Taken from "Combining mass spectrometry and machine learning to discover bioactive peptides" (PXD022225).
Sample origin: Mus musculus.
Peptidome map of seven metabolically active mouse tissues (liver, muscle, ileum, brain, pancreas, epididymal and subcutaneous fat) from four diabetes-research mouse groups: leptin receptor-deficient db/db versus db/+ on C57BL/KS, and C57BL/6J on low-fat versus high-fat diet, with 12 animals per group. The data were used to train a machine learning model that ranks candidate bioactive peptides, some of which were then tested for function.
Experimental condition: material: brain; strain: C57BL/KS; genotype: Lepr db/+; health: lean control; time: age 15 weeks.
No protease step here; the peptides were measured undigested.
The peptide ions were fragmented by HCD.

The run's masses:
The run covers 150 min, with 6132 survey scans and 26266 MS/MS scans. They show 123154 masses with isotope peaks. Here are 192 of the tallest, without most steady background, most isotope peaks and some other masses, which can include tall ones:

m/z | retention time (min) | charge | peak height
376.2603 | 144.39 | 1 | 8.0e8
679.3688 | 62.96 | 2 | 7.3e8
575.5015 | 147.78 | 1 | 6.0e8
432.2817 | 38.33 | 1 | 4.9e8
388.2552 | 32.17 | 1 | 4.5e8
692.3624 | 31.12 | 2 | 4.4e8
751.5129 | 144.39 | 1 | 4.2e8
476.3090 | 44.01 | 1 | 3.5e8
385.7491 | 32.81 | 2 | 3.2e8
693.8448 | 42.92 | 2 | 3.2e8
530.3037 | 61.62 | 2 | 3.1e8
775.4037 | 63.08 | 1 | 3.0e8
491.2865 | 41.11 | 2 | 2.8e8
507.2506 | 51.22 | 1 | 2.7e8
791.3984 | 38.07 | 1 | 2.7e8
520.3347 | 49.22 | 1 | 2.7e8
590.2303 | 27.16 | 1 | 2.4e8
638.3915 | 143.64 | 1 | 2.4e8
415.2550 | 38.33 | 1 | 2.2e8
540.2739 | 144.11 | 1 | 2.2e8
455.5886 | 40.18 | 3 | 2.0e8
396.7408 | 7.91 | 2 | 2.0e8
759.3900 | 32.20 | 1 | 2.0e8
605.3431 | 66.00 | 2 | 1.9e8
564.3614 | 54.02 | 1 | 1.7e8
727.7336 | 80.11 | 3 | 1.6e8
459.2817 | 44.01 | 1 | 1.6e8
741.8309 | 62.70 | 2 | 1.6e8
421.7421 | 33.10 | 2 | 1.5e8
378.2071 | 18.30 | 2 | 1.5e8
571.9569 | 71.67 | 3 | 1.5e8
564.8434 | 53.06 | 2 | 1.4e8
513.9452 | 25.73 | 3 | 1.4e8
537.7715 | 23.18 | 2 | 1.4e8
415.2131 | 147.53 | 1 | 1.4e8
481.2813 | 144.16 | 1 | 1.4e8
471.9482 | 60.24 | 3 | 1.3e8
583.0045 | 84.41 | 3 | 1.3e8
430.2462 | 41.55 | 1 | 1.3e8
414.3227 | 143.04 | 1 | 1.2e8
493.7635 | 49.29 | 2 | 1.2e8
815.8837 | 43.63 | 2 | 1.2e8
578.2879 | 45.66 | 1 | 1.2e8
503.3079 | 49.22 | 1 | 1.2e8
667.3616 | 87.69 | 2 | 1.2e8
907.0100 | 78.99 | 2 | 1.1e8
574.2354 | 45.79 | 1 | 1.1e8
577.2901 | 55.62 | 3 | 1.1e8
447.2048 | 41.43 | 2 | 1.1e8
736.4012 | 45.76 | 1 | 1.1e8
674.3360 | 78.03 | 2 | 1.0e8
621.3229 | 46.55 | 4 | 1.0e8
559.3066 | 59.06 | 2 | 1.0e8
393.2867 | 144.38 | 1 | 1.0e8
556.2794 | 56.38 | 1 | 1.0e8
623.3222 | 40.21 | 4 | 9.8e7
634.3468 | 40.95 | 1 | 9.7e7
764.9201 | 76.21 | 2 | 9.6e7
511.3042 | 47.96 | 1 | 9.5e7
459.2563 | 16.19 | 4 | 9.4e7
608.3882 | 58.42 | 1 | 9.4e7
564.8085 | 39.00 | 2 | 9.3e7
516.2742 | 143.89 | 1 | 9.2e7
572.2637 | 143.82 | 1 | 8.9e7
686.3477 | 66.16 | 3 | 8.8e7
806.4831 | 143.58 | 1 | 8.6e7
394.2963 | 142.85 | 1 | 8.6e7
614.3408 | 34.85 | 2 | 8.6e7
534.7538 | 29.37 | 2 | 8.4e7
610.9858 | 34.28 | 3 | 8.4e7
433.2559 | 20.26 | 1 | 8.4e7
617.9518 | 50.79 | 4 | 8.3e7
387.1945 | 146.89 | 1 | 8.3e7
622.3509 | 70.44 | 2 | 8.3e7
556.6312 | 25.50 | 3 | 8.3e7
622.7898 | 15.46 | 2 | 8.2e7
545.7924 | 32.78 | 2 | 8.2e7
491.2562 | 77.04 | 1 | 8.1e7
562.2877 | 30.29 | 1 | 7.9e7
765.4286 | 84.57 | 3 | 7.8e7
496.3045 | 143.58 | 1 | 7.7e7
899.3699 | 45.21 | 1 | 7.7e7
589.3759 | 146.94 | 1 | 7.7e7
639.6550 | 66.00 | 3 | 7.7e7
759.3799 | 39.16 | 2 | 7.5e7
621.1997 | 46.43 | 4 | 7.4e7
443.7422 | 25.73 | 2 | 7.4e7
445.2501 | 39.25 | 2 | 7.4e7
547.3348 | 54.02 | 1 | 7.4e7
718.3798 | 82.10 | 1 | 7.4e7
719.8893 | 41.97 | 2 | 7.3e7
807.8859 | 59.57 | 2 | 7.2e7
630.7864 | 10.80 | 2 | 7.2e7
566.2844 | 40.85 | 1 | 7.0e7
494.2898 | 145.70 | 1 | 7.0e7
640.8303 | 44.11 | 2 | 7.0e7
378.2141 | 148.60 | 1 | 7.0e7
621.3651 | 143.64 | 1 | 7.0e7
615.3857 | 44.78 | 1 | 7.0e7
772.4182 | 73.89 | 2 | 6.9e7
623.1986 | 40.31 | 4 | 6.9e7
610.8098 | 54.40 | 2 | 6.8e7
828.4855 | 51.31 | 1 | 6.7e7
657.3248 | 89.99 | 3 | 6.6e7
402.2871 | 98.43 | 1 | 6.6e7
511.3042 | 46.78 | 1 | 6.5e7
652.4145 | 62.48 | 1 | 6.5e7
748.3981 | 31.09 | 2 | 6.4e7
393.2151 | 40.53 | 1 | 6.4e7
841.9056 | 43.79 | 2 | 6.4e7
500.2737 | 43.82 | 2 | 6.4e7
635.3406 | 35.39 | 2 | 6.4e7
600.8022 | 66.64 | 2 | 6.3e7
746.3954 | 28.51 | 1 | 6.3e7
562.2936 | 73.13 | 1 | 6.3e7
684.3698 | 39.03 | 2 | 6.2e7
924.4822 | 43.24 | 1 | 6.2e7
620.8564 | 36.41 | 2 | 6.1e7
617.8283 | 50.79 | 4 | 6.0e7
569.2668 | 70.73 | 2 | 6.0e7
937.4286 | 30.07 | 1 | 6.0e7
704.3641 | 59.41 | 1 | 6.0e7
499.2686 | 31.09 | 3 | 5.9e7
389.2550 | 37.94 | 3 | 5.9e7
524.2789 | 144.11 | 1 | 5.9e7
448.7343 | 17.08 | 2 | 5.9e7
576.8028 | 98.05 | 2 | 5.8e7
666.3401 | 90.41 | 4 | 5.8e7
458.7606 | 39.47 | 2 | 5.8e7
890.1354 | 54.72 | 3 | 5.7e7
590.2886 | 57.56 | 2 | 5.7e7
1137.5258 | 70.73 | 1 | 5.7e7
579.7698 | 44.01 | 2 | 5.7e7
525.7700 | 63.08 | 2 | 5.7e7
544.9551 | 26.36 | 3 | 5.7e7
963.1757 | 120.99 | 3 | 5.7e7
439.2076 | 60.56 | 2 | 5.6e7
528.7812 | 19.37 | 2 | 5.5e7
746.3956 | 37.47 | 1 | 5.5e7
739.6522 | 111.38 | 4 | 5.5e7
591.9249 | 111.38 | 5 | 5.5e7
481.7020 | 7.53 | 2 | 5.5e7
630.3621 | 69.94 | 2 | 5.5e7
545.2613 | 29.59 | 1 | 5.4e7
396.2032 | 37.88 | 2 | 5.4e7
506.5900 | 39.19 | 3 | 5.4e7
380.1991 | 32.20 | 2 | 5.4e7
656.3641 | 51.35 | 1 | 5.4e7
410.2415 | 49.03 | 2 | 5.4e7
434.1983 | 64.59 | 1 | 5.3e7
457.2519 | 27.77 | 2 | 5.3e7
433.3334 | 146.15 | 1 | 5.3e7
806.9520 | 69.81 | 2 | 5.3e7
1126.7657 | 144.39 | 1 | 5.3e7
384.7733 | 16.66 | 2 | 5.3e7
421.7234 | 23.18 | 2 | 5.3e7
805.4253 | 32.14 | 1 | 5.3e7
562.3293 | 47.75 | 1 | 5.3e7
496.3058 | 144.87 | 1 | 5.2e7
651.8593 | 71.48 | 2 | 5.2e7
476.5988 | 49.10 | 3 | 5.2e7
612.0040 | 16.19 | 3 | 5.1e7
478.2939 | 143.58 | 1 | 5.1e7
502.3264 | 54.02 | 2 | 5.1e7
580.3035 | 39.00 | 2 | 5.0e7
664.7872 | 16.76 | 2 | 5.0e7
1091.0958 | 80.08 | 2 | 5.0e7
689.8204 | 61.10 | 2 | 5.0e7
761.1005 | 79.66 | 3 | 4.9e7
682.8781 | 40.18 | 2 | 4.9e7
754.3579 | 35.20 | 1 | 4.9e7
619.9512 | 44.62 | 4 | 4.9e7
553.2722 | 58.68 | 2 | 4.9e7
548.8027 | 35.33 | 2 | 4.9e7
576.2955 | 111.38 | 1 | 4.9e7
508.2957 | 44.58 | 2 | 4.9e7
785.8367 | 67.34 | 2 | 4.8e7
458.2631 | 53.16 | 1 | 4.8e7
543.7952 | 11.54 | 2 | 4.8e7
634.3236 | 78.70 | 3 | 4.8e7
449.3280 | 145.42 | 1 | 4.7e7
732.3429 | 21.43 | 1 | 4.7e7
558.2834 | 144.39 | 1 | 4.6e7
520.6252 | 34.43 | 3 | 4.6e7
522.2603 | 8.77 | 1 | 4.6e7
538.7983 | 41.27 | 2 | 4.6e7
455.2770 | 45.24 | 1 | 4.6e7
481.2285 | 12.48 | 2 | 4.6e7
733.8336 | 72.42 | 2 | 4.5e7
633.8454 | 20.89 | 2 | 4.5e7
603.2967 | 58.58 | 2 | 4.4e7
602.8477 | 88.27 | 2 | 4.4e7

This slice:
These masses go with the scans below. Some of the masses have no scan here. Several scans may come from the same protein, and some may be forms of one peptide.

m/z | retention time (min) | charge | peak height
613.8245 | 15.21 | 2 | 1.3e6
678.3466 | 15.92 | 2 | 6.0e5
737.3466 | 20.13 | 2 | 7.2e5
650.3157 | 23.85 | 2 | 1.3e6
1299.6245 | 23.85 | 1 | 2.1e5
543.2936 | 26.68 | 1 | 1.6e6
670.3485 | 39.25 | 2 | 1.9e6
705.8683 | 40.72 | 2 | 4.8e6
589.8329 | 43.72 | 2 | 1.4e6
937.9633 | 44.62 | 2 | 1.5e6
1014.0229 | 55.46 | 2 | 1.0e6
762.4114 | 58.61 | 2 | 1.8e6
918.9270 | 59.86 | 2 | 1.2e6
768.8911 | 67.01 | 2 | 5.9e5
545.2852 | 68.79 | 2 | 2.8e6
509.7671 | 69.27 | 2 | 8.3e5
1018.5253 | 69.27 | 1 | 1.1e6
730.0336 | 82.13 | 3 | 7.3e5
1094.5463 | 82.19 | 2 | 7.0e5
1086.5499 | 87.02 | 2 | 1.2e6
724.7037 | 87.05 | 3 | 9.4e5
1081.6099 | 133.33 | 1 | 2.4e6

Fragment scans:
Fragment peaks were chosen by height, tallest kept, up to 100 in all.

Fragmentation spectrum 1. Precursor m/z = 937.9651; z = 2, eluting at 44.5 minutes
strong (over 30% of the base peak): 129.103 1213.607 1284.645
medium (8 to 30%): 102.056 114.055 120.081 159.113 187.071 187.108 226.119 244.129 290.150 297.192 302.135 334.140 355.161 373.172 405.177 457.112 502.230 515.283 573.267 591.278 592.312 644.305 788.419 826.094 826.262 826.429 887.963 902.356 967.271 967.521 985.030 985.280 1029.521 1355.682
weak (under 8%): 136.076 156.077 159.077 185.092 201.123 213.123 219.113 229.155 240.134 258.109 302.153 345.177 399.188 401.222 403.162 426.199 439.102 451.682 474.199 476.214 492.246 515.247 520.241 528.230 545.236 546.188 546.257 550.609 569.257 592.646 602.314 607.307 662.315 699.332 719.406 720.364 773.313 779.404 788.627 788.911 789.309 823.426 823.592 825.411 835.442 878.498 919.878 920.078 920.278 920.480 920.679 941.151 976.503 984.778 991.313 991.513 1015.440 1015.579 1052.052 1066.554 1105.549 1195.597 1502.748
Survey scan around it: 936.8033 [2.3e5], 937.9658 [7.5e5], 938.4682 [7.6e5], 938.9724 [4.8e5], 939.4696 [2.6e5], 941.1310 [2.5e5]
Explained peaks:
- y5, 515.283
- y6 +S, 602.314
- y11, 1029.521
- y13 +PS, 1213.607
- y13++, 607.307
- y14 +A, 1284.645
- y15 +A, 1355.682
- y16 +F, 1502.748
- b2 +SV, 187.108
- b3 +D, 302.135
- b4 +A, 373.172
- b5 +F, 520.241
- b6 +A, 591.278
- b7 +A, 662.315
- y13-H2O, 1195.597
- b4-H2O, 355.161
- b5-H2O, 502.230
- b6-H2O, 573.267
- b7-H2O, 644.305
- a2, 159.113
- a4, 345.177
- a5, 492.246
- int(AAP), 240.134
- int(AFA), 290.150
- int(PAK), 297.192
- int(DAF), 334.140
- int(DAFA), 405.177
- int(PASTAS), 515.247
- imm. E, 102.056
- imm. F, 120.081
Assignment: SVDAFAAPSPASTASPAKAE, highly likely
From: Clathrin coat assembly protein AP180 (Snap91, Q61548)

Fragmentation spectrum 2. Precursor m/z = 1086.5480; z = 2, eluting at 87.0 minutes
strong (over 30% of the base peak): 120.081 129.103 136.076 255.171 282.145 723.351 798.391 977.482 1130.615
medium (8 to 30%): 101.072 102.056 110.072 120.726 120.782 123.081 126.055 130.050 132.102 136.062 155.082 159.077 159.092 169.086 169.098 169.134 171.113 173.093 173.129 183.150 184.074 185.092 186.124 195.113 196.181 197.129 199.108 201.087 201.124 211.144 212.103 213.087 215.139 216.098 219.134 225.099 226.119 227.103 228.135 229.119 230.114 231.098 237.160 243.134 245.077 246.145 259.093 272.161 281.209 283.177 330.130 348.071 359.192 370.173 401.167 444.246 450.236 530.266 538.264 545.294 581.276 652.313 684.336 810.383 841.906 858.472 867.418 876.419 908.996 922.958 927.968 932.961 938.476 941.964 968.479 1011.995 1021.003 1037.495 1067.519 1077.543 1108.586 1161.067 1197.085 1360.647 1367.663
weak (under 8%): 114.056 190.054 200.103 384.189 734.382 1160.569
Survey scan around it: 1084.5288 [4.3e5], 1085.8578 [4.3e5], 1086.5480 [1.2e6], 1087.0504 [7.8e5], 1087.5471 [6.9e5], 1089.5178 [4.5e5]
Explained peaks:
- y1 +L, 132.102
- y2 +S, 219.134
- b2 +PP, 195.113
- b3 +S, 282.145
- b5 +PA, 450.236
- b6 +M, 581.276
- b7 +A, 652.313
- b8 +A, 723.351
- b9 +S, 810.383
- b10 +K, 938.476
- b12 +GL, 1108.586
- b15 +GSD, 1367.663
- b15++, 684.336
- b17++ +LD, 798.391
- b18++ +S, 841.906
- b20++ +SL, 941.964
- b21++ +A, 977.482
- b22++ +S, 1021.003
- y2-H2O, 201.124
- y3-H2O, 272.161
- b19-H2O++, 876.419
- b20-H2O++, 932.961
- b21-H2O++, 968.479
- b22-H2O++, 1011.995
- parent-H2O++, 1077.543
- int(AAS-H2O), 212.103
- int(GLG), 228.135
- int(AAS), 230.114
- int(SSLA), 359.192
Assignment: PPSPAMAASKGLGSDLDSSLASL, almost certain
From: Clathrin coat assembly protein AP180 (Snap91, Q61548)

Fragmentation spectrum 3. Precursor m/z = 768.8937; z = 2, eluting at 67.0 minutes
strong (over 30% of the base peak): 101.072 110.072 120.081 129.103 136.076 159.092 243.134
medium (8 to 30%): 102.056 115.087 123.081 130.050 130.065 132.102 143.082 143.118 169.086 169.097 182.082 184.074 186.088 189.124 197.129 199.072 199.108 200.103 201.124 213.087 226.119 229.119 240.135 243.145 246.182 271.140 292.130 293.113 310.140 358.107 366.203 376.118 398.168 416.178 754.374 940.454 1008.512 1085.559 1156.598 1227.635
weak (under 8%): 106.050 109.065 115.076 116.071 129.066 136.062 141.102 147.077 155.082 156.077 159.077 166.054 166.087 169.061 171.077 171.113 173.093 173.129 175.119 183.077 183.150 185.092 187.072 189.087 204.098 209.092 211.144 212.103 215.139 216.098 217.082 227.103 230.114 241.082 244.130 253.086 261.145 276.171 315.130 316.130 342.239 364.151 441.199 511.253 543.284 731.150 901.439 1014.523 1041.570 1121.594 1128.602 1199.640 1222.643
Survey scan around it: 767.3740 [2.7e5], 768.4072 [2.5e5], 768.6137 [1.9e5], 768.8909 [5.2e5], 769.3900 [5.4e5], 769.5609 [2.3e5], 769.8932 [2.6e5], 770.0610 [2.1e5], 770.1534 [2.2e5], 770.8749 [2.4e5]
Explained peaks:
- y1 +Y, 182.082
- y2 +Q, 310.140
- y9, 1008.512
- y10 +L, 1121.594
- y11 +T, 1222.643
- b1 +(+42.01)-S, 130.050
- b2 +G, 187.072
- b3 +Q, 315.130
- b4 +T, 416.178
- b8, 901.439
- b9 +I, 1014.523
- b10 +A, 1085.559
- b10++, 543.284
- b11 +A, 1156.598
- b12 +A, 1227.635
- y2-H2O, 292.130
- y2-NH3, 293.113
- y3-NH3, 364.151
- b2-H2O, 169.061
- b4-H2O, 398.168
- b5-H2O, 511.253
- a1, 102.056
- a2, 159.077
- a11, 1128.602
- a12, 1199.640
- int(AAQ), 271.140
- imm. Q, 101.072
- imm. Y, 136.076
Assignment: (+42.01)-SGQTLTDRIAAAQY, almost certain
From: Clathrin coat assembly protein AP180 (Snap91, Q61548)

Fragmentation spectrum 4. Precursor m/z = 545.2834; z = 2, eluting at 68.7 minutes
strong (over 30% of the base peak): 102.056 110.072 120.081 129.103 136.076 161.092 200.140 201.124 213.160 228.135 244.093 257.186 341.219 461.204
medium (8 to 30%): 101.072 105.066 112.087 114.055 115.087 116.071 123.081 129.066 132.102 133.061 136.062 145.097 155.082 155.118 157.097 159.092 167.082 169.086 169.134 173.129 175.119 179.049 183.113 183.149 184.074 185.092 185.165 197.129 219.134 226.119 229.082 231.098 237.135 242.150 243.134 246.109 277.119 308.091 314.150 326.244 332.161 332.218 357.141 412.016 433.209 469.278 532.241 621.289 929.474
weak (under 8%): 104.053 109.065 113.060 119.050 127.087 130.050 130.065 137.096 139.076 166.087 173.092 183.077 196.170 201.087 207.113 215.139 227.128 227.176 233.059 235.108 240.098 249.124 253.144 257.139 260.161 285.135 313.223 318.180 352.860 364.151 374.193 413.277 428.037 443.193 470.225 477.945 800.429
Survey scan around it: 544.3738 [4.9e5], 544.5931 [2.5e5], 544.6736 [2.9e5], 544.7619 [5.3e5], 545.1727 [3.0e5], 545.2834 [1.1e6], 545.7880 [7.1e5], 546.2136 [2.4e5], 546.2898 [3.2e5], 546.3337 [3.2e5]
Explained peaks:
- y2 +AA, 161.092
- y6, 621.289
- b2 +NL, 228.135
- b3 +L, 341.219
- b4 +Q, 469.278
- b7 +PSF, 800.429
- b8 +E, 929.474
- a2, 200.140
- a3, 313.223
- int(PSF-H2O), 314.150
- int(PSF), 332.161
- int(SFE), 364.151
- int(PSFE), 461.204
- int(PSFEA), 532.241
- imm. Q, 101.072
- imm. E, 102.056
- imm. F, 120.081
Assignment: NLLQPSFEAA, more likely than not
From: Clathrin coat assembly protein AP180 (Snap91, Q61548), if the peptide is right

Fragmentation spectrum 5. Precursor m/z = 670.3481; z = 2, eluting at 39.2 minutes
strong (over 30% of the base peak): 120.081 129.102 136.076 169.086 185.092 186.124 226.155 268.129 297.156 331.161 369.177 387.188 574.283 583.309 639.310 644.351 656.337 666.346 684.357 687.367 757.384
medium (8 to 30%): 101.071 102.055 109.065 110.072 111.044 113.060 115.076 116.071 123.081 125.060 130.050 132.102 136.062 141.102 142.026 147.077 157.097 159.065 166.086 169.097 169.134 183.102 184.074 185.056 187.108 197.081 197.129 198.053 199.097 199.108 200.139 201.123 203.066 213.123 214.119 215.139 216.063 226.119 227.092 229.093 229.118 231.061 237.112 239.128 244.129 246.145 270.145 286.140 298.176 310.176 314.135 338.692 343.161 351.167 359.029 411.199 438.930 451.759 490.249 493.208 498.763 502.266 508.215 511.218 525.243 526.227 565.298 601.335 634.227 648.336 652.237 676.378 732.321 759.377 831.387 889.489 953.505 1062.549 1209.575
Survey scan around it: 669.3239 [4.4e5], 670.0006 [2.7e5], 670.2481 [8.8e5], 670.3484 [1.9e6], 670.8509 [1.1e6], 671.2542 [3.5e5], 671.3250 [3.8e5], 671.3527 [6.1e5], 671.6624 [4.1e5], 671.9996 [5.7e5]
Explained peaks:
- y1 +L, 132.102
- y2 +N, 246.145
- y6, 656.337
- y7 +T, 757.384
- y9 +PV, 953.505
- b2 +PS, 185.092
- b3 +T, 286.140
- b4 +T, 387.188
- b6 +PV, 583.309
- b7 +T, 684.357
- y2-NH3, 229.118
- y3-NH3, 343.161
- y6-NH3, 639.310
- b3-H2O, 268.129
- b4-H2O, 369.177
- b6-H2O, 565.298
- b7-H2O, 666.346
- a2, 157.097
- int(TPA), 270.145
- int(PAQ), 297.156
- int(TPV), 298.176
- int(PAQN), 411.199
- int(PAQNN), 525.243
- imm. Q, 101.071
Assignment: PSTTPVTPAQNNL, almost certain
From: Clathrin coat assembly protein AP180 (Snap91, Q61548)

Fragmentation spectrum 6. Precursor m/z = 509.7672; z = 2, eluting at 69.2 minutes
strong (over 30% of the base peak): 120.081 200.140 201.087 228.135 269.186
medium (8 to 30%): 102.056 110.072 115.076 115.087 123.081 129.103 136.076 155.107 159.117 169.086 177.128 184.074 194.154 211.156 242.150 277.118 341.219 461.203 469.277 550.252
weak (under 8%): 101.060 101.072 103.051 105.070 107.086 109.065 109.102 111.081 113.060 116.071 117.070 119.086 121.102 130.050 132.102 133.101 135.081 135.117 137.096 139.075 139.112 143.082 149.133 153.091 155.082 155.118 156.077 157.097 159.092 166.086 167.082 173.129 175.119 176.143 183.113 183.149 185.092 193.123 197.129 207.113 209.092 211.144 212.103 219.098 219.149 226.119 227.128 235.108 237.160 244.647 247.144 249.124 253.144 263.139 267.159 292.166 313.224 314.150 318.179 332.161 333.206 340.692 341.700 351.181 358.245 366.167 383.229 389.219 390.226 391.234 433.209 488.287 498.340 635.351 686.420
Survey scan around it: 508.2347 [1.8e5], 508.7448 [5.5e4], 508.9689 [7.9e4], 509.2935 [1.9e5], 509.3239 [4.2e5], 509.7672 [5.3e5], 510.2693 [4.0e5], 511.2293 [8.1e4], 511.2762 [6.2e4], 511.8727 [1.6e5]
Explained peaks:
- y2 +EA, 219.098
- y3 +F, 366.167
- y5 +PS, 550.252
- b2 +NL, 228.135
- b3 +L, 341.219
- b4 +Q, 469.277
- y2-H2O, 201.087
- b6-H2O, 635.351
- a2, 200.140
- a3, 313.224
- int(PSF-H2O), 314.150
- int(PSF), 332.161
- int(PSFE), 461.203
- imm. Q, 101.072
- imm. E, 102.056
- imm. F, 120.081
Assignment: NLLQPSFEA, almost certain
From: Clathrin coat assembly protein AP180 (Snap91, Q61548)

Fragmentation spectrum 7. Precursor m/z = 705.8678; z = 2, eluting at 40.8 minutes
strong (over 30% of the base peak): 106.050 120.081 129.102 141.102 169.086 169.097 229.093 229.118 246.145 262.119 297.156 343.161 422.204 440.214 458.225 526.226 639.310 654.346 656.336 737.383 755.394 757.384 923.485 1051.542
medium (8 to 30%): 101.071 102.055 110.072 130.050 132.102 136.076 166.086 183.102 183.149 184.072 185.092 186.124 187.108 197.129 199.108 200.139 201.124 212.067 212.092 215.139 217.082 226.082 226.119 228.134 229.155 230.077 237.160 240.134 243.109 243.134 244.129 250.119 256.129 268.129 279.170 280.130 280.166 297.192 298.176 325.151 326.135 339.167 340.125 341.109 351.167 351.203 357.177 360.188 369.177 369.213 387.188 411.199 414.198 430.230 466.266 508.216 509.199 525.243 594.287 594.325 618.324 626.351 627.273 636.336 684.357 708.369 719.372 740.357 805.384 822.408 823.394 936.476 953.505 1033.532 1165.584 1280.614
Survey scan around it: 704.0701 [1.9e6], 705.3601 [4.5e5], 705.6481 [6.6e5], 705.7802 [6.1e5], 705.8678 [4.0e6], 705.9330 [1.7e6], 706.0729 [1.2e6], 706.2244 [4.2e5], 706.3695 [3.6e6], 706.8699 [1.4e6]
Against scan 5, this peptide measures about 71.04 Da heavier. Shared peaks include that scan's y1, y2, y6, y7 and y9. Shifted by that mass: that scan's b2 to 256.129 (b3 here), b3 to 357.177 (b4 here), b4 to 458.225 (b5 here), b6 to 654.346 (b7 here), b7 to 755.394 (b8 here).
Explained peaks:
- y1 +L, 132.102
- y2 +N, 246.145
- y3 +N, 360.188
- y6 +PAQ, 656.336
- y7 +T, 757.384
- y9 +PV, 953.505
- b2 +AP, 169.097
- b3 +S, 256.129
- b4 +T, 357.177
- b5 +T, 458.225
- b7 +PV, 654.346
- b8 +T, 755.394
- b10 +PA, 923.485
- b11 +Q, 1051.542
- b12 +N, 1165.584
- y2-NH3, 229.118
- y3-NH3, 343.161
- y6-NH3, 639.310
- y7-NH3, 740.357
- y9-NH3, 936.476
- b4-H2O, 339.167
- b5-H2O, 440.214
- b7-H2O, 636.336
- b8-H2O, 737.383
- b11-H2O, 1033.532
- a2, 141.102
- a3, 228.134
- a5, 430.230
- a7, 626.351
- int(PS), 185.092
- int(PV), 197.129
- int(TP), 199.108
- int(VT), 201.124
- int(NN), 229.093
- int(QN), 243.109
- int(TPV-H2O), 280.166
- int(PAQ), 297.156
- int(TPV), 298.176
- int(VTPA), 369.213
- int(PSTT), 387.188
- int(PAQN), 411.199
- int(PVTPA), 466.266
- int(PAQNN), 525.243
- int(PVTPAQ), 594.325
- imm. Q, 101.071
Assignment: APSTTPVTPAQNNL, almost certain
From: Clathrin coat assembly protein AP180 (Snap91, Q61548)

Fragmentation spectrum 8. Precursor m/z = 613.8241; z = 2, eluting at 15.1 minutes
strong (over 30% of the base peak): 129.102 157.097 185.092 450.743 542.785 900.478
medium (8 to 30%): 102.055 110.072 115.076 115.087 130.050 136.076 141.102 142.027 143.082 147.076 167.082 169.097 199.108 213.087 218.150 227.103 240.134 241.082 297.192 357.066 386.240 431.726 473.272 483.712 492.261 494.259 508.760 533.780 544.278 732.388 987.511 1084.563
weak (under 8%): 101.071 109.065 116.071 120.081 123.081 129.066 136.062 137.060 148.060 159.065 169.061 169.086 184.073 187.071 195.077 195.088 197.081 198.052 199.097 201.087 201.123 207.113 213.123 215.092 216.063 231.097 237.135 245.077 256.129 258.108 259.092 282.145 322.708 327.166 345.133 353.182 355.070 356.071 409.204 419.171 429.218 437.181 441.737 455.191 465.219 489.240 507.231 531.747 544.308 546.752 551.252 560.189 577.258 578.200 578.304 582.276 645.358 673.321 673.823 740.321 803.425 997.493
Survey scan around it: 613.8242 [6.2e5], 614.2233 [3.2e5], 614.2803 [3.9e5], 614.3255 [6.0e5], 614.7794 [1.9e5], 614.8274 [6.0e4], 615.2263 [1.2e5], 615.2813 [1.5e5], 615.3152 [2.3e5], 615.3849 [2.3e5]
Explained peaks:
- y2 +KA, 218.150
- y4 +PA, 386.240
- y5 +S, 473.272
- y6 +A, 544.308
- y7 +T, 645.358
- y8 +S, 732.388
- y9 +A, 803.425
- y10 +P, 900.478
- y10++, 450.743
- y11 +S, 987.511
- y11++, 494.259
- y12 +P, 1084.563
- y12++, 542.785
- y13++ +A, 578.304
- b2 +AA, 143.082
- b3 +P, 240.134
- b4 +S, 327.166
- y2-NH3, 201.123
- y10-H2O++, 441.737
- y12-H2O++, 533.780
- a2, 115.087
- int(APS), 256.129
- int(PSP), 282.145
- int(PAK), 297.192
- int(APSP), 353.182
Assignment: AAPSPASTASPAKA, almost certain
From: Clathrin coat assembly protein AP180 (Snap91, Q61548)

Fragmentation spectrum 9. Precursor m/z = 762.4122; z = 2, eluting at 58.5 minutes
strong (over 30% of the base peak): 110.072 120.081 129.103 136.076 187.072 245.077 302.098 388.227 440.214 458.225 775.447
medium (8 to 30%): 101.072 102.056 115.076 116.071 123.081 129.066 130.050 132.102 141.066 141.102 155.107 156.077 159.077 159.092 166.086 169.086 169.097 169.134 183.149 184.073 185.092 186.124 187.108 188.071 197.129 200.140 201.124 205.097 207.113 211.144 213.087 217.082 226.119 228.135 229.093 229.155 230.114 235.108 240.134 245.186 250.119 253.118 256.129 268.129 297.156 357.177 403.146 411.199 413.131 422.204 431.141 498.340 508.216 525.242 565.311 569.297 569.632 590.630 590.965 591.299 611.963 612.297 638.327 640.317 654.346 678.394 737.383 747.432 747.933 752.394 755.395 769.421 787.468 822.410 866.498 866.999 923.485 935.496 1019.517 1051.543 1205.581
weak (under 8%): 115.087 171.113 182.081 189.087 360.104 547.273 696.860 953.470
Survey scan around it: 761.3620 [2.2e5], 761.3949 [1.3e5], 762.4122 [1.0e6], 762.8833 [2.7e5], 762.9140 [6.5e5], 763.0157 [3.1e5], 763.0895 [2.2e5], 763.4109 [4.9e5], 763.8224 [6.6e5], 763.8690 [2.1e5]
Compared with scan 7, the neutral mass is about 113.09 Da heavier. Shared peaks include scan 7's b3, b4, b5, b7, b8, b10, b11 and y1. Shifted by that mass: that scan's y6 to 769.421 (y7 here).
Explained peaks:
- y1 +L, 132.102
- y2 +L, 245.186
- y7, 769.421
- b2 +AP, 169.097
- b3 +S, 256.129
- b4 +T, 357.177
- b5 +T, 458.225
- b7 +PV, 654.346
- b8 +T, 755.395
- b10 +PA, 923.485
- b11 +Q, 1051.543
- y7-NH3, 752.394
- b5-H2O, 440.214
- b8-H2O, 737.383
- a2, 141.102
- a3, 228.135
- imm. Q, 101.072
Assignment: APSTTPVTPAQNNLL, almost certain
From: Clathrin coat assembly protein AP180 (Snap91, Q61548)

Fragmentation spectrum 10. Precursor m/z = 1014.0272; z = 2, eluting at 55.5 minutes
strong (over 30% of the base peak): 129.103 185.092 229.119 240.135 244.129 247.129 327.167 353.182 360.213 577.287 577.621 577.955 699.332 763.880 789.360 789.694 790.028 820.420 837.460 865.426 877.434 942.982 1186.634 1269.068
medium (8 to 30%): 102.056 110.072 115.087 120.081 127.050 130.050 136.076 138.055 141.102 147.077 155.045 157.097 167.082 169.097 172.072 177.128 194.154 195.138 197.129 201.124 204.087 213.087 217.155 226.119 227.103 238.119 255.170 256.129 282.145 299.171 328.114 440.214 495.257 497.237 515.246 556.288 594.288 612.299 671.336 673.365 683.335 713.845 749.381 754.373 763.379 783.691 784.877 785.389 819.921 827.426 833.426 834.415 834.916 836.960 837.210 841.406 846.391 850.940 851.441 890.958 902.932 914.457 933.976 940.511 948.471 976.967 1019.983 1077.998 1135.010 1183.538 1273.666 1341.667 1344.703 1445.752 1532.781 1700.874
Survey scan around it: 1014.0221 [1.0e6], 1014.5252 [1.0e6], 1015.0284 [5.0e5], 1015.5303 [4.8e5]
Compared with scan 8, this peptide measures about 800.41 Da heavier. The peaks in common include that scan's b3 and b4. Moved by the same mass: that scan's y4 to 1186.634 (y12 here), y5 to 1273.666 (y13 here), y6 to 1344.703 (y14 here), y7 to 1445.752 (y15 here), y8 to 1532.781 (y16 here).
Explained peaks:
- y2 +DL, 247.129
- y3 +I, 360.213
- y12, 1186.634
- y13 +S, 1273.666
- y14 +A, 1344.703
- y15 +T, 1445.752
- y16 +S, 1532.781
- y18 +PA, 1700.874
- y18++, 850.940
- y20++ +PS, 942.982
- b3 +AAP, 240.135
- b4 +S, 327.167
- b6 +PA, 495.257
- b8 +ST, 683.335
- b9 +A, 754.373
- b10 +S, 841.406
- b18++, 784.877
- b19++ +V, 834.415
- b20++ +I, 890.958
- b21++ +D, 948.471
- y2-H2O, 229.119
- y20-H2O++, 933.976
- a2, 115.087
- a4, 299.171
- int(SGV-H2O), 226.119
- int(APS-H2O), 238.119
- int(SGV), 244.129
- int(APS), 256.129
- int(PSP), 282.145
- int(APSP), 353.182
- int(PSPAS), 440.214
- int(PASTAS), 515.246
- imm. E, 102.056
- b19++ M+1, 834.916
- y18++ M+1, 851.441
Assignment: AAPSPASTASPAKAESSGVIDL, almost certain
From: Clathrin coat assembly protein AP180 (Snap91, Q61548)

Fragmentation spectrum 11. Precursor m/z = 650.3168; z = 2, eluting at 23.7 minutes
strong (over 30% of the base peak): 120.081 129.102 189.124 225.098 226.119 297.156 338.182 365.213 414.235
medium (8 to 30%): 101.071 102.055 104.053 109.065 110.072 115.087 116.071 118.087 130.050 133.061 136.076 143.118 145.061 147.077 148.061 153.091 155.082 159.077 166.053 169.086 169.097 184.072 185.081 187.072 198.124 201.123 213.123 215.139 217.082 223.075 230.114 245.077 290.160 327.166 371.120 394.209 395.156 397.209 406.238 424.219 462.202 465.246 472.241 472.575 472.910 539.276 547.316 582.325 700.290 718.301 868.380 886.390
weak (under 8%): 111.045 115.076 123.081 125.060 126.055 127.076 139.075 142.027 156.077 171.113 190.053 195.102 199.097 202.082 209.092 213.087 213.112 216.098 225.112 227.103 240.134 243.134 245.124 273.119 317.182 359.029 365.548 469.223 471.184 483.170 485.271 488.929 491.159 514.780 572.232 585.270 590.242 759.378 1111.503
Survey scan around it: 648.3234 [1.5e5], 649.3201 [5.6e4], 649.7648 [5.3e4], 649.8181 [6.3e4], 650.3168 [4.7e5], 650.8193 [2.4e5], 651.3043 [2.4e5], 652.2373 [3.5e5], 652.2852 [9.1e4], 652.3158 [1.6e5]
Explained peaks:
- y1 +V, 118.087
- y2 +A, 189.124
- y3 +Q, 317.182
- y4 +P, 414.235
- y5 +A, 485.271
- y6 +P, 582.325
- b2 +GS, 145.061
- b3 +G, 202.082
- b4 +A, 273.119
- b7 +SET, 590.242
- b8 +Q, 718.301
- b10 +PA, 886.390
- b12 +PQ, 1111.503
- y2-H2O, 171.113
- y4-NH3, 397.209
- b3-H2O, 184.072
- b6-H2O, 471.184
- b7-H2O, 572.232
- b8-H2O, 700.290
- b10-H2O, 868.380
- a4, 245.124
- int(SGA), 216.098
- int(QPA), 297.156
- int(TQP), 327.166
- int(QPAP), 394.209
- int(PAPQA), 465.246
- imm. Q, 101.071
- imm. E, 102.055
Assignment: GSGASETQPAPQAV, almost certain
From: Clathrin coat assembly protein AP180 (Snap91, Q61548)

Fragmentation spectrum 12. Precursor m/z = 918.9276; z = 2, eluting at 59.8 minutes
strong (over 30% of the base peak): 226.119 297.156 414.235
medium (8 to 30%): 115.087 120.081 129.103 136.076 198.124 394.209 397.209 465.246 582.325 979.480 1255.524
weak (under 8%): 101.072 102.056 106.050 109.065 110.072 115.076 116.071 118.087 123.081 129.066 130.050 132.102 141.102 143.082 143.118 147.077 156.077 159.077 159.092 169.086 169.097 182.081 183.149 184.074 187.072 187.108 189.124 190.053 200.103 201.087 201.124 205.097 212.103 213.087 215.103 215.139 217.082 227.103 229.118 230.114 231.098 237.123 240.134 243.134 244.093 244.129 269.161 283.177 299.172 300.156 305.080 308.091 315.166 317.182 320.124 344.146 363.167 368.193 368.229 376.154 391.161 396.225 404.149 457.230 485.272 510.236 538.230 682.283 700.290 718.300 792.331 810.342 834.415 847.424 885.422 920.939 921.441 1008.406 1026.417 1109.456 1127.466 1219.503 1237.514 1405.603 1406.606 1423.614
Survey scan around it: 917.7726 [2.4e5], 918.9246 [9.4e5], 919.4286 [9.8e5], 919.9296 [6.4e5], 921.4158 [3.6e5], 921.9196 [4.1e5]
Compared with scan 11, the neutral mass is about 537.22 Da heavier. Recurring here: scan 11's y1, y2, y3, y4, y5 and y6. Shifted by that mass: scan 11's b2 to 682.283 (b7 here), b4 to 810.342 (b9 here), b7 to 1127.466 (b12 here), b8 to 1255.524 (b13 here), b10 to 1423.614 (b15 here).
Explained peaks:
- y1 +V, 118.087
- y2 +A, 189.124
- y3 +Q, 317.182
- y4 +P, 414.235
- y5 +A, 485.272
- y6 +P, 582.325
- b2 +FG, 205.097
- b3 +D, 320.124
- b4 +A, 391.161
- b5 +F, 538.230
- b7 +GS, 682.283
- b9 +GA, 810.342
- b11 +SE, 1026.417
- b12 +T, 1127.466
- b13 +Q, 1255.524
- b15 +PA, 1423.614
- y3-H2O, 299.172
- y3-NH3, 300.156
- y4-H2O, 396.225
- y4-NH3, 397.209
- b9-H2O, 792.331
- b11-H2O, 1008.406
- b12-H2O, 1109.456
- b13-H2O, 1237.514
- b15-H2O, 1405.603
- a4, 363.167
- a5, 510.236
- int(GDA), 244.093
- int(QPA), 297.156
- int(APQA), 368.193
- int(QPAP), 394.209
- int(PAPQA), 465.246
- imm. Q, 101.072
- imm. E, 102.056
- imm. F, 120.081
- b15-H2O M+1, 1406.606
Assignment: FGDAFGSGASETQPAPQAV, almost certain
From: Clathrin coat assembly protein AP180 (Snap91, Q61548)

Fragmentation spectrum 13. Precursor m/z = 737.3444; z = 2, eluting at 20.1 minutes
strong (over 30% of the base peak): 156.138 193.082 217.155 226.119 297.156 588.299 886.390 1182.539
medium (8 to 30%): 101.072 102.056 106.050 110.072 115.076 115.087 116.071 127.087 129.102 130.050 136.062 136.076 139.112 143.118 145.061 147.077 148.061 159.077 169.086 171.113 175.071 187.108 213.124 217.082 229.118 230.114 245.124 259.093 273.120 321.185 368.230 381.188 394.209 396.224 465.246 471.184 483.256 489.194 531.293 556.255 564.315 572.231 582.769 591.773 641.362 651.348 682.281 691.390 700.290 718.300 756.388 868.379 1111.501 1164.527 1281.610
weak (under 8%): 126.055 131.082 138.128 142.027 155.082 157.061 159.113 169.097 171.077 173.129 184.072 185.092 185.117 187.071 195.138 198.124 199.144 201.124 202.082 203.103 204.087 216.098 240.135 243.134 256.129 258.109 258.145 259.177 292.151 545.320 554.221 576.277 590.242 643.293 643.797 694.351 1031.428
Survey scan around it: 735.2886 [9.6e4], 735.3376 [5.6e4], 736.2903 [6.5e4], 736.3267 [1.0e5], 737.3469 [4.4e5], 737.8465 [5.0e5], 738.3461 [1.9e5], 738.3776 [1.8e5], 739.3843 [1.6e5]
Against scan 11, this peptide measures about 174.06 Da heavier. Recurring here: scan 11's b2, b3, b4, b7, b8, b10 and b12. Shifted by that mass: that scan's y1 to 292.151 (y3 here), y4 to 588.299 (y6 here), y6 to 756.388 (y8 here).
Explained peaks:
- y1 +S, 106.050
- y2 +S, 193.082
- y3 +V, 292.151
- y6 +PQA, 588.299
- y8 +PA, 756.388
- b2 +GS, 145.061
- b3 +G, 202.082
- b4 +A, 273.120
- b6 +SE, 489.194
- b7 +T, 590.242
- b8 +Q, 718.300
- b10 +PA, 886.390
- b12 +PQ, 1111.501
- b13 +A, 1182.539
- b14 +V, 1281.610
- y2-H2O, 175.071
- b3-H2O, 184.072
- b6-H2O, 471.184
- b7-H2O, 572.231
- b8-H2O, 700.290
- b10-H2O, 868.379
- b13-H2O, 1164.527
- a4, 245.124
- int(SGA), 216.098
- int(AVS-H2O), 240.135
- int(AVS), 258.145
- int(QPA), 297.156
- int(QPAP), 394.209
- int(PQAV), 396.224
- int(PAPQA), 465.246
- int(PQAVS), 483.256
- int(PAPQAV), 564.315
- imm. Q, 101.072
- imm. E, 102.056
Assignment: GSGASETQPAPQAVSS, almost certain
From: Clathrin coat assembly protein AP180 (Snap91, Q61548)

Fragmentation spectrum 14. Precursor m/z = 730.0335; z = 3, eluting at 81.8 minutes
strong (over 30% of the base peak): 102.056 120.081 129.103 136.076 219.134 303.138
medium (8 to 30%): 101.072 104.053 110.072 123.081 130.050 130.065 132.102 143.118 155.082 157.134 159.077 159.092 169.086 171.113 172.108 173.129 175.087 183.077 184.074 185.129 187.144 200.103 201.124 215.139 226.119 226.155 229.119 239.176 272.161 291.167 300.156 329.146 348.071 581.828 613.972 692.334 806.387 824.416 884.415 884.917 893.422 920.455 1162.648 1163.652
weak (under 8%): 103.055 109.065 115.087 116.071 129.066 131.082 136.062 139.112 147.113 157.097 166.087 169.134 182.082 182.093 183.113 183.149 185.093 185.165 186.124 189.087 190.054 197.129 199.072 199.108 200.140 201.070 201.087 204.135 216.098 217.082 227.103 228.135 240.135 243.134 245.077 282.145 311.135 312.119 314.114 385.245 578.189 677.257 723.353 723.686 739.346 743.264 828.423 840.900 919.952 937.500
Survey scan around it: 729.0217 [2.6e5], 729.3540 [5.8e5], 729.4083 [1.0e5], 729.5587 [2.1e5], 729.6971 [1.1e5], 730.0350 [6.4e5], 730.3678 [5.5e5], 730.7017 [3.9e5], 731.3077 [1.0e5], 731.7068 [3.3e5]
Against scan 2, this peptide measures about 16.00 Da heavier. Shared peaks include that scan's b3, y1 and y2. Shifted by that mass, divided by the ion's charge: that scan's b8 to 739.346, b17++ to 806.387.
Explained peaks:
- y1 +L, 132.102
- y2 +S, 219.134
- y9, 920.455
- b3 +PPS, 282.145
- b8, 739.346
- b17++, 806.387
- b19++ +SS, 893.422
- y2-H2O, 201.124
- y3-H2O, 272.161
- y4-H2O, 385.245
- b18-H2O++, 840.900
- b19-H2O++, 884.415
- imm. M, 104.053
- b19-H2O++ M+1, 884.917
Assignment: PPSPAM(+15.99)AASKGLGSDLDSSLASL, highly likely
From: Clathrin coat assembly protein AP180 (Snap91, Q61548)

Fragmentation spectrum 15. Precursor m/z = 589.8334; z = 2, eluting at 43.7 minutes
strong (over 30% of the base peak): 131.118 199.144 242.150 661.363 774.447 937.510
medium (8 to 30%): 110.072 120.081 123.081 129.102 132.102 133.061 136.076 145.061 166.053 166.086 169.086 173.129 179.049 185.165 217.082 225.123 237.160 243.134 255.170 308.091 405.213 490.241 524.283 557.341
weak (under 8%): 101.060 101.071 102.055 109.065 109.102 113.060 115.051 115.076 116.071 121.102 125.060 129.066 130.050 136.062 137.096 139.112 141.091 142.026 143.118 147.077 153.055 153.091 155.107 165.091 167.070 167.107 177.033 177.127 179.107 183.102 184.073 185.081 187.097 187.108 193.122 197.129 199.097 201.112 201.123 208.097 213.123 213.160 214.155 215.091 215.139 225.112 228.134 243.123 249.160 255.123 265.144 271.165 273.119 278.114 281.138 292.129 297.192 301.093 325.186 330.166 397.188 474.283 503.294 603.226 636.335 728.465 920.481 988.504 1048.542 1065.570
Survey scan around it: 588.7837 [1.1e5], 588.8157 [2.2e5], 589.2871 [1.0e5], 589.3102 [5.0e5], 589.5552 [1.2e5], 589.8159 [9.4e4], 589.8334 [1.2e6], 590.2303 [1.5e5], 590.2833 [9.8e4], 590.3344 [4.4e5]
Explained peaks:
- y1 +L, 132.102
- y4 +RNT, 503.294
- y6 +AS, 661.363
- y7 +L, 774.447
- y8 +Y, 937.510
- y9 +Q, 1065.570
- b2 +IQ, 242.150
- b3 +Y, 405.213
- b9++, 524.283
- y2-H2O, 215.139
- y3-NH3, 330.166
- y8-NH3, 920.481
- y9-NH3, 1048.542
- b2-NH3, 225.123
- a2, 214.155
- imm. Q, 101.071
- imm. Y, 136.076
Assignment: IQYLASRNTL, almost certain
From: Clathrin coat assembly protein AP180 (Snap91, Q61548) (or a close relative)

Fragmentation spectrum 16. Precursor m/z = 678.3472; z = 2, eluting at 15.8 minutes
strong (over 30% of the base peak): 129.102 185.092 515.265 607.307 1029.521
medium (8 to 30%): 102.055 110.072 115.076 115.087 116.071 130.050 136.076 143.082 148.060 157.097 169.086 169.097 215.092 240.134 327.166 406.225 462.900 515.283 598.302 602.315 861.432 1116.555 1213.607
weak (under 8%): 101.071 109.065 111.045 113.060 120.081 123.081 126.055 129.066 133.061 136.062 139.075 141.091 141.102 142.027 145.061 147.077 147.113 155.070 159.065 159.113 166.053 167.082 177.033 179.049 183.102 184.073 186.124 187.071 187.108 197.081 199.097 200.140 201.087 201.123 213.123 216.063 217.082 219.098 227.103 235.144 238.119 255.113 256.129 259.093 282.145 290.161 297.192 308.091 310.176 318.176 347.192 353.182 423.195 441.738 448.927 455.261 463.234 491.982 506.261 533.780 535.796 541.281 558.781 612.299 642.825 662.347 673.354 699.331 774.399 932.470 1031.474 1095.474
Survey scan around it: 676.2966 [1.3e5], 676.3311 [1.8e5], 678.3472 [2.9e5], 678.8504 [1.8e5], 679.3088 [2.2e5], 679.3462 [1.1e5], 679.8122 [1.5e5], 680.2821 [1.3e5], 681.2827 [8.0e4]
Compared with scan 8, the neutral mass is about 129.05 Da heavier. Shared peaks include scan 8's b2, b3 and b4. Moved by the same mass: scan 8's y2 to 347.192 (y3 here), y4 to 515.283 (y5 here), y5 to 602.315 (y6 here), y6 to 673.354 (y7 here), y7 to 774.399 (y8 here).
Explained peaks:
- y1 +E, 148.060
- y2 +A, 219.098
- y3 +K, 347.192
- y5 +PA, 515.283
- y6 +S, 602.315
- y7 +A, 673.354
- y8 +T, 774.399
- y9 +S, 861.432
- y10 +A, 932.470
- y11 +P, 1029.521
- y11++, 515.265
- y12 +S, 1116.555
- y12++, 558.781
- y13 +P, 1213.607
- y13++, 607.307
- y14++ +A, 642.825
- b2 +AA, 143.082
- b3 +P, 240.134
- b4 +S, 327.166
- y1-H2O, 130.050
- y2-H2O, 201.087
- y11-H2O++, 506.261
- y13-H2O++, 598.302
- a2, 115.087
- int(AP-CO), 141.102
- int(PS-CO), 157.097
- int(PS-H2O), 167.082
- int(AP), 169.097
- int(PS), 185.092
- int(AK), 200.140
- int(APS-H2O), 238.119
- int(APS), 256.129
- int(PSP), 282.145
- int(PAK), 297.192
- int(APSP), 353.182
- imm. E, 102.055
Assignment: AAPSPASTASPAKAE, almost certain
From: Clathrin coat assembly protein AP180 (Snap91, Q61548)

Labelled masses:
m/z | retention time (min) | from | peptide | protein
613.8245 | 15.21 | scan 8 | AAPSPASTASPAKA | Snap91
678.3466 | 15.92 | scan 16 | AAPSPASTASPAKAE | Snap91
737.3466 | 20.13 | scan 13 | GSGASETQPAPQAVSS | Snap91
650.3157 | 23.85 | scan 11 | GSGASETQPAPQAV | Snap91
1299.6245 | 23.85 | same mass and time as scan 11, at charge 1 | GSGASETQPAPQAV | Snap91
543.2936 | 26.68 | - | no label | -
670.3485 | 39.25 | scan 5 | PSTTPVTPAQNNL | Snap91
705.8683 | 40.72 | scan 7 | APSTTPVTPAQNNL | Snap91
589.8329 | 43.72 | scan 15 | IQYLASRNTL | Snap91 (or a close relative)
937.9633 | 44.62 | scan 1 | SVDAFAAPSPASTASPAKAE | Snap91
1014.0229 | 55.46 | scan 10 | AAPSPASTASPAKAESSGVIDL | Snap91
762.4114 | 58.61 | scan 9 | APSTTPVTPAQNNLL | Snap91
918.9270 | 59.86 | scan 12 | FGDAFGSGASETQPAPQAV | Snap91
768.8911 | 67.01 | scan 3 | (+42.01)-SGQTLTDRIAAAQY | Snap91
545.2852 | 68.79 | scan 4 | NLLQPSFEAA (uncertain) | Snap91, if the peptide is right
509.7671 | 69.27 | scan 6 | NLLQPSFEA | Snap91
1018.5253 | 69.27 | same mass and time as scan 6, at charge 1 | NLLQPSFEA | Snap91
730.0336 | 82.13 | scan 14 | PPSPAM(+15.99)AASKGLGSDLDSSLASL | Snap91
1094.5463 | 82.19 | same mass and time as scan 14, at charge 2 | PPSPAM(+15.99)AASKGLGSDLDSSLASL | Snap91
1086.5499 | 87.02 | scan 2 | PPSPAMAASKGLGSDLDSSLASL | Snap91
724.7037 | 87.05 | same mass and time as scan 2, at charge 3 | PPSPAMAASKGLGSDLDSSLASL | Snap91
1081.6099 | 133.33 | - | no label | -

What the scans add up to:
- Scans 1, 2, 3, 5, 6, 7, 8, 9, 10, 11, 12, 13, 14, 15 and 16: 14 peptides of Clathrin coat assembly protein AP180 (Snap91, Q61548). These scans cover residues 2-15, 94-103, 613-660, 677-697 and 740-762 of its 901 residues. 1 of the peptides could also come from a close relative. Scan 4 may belong here too.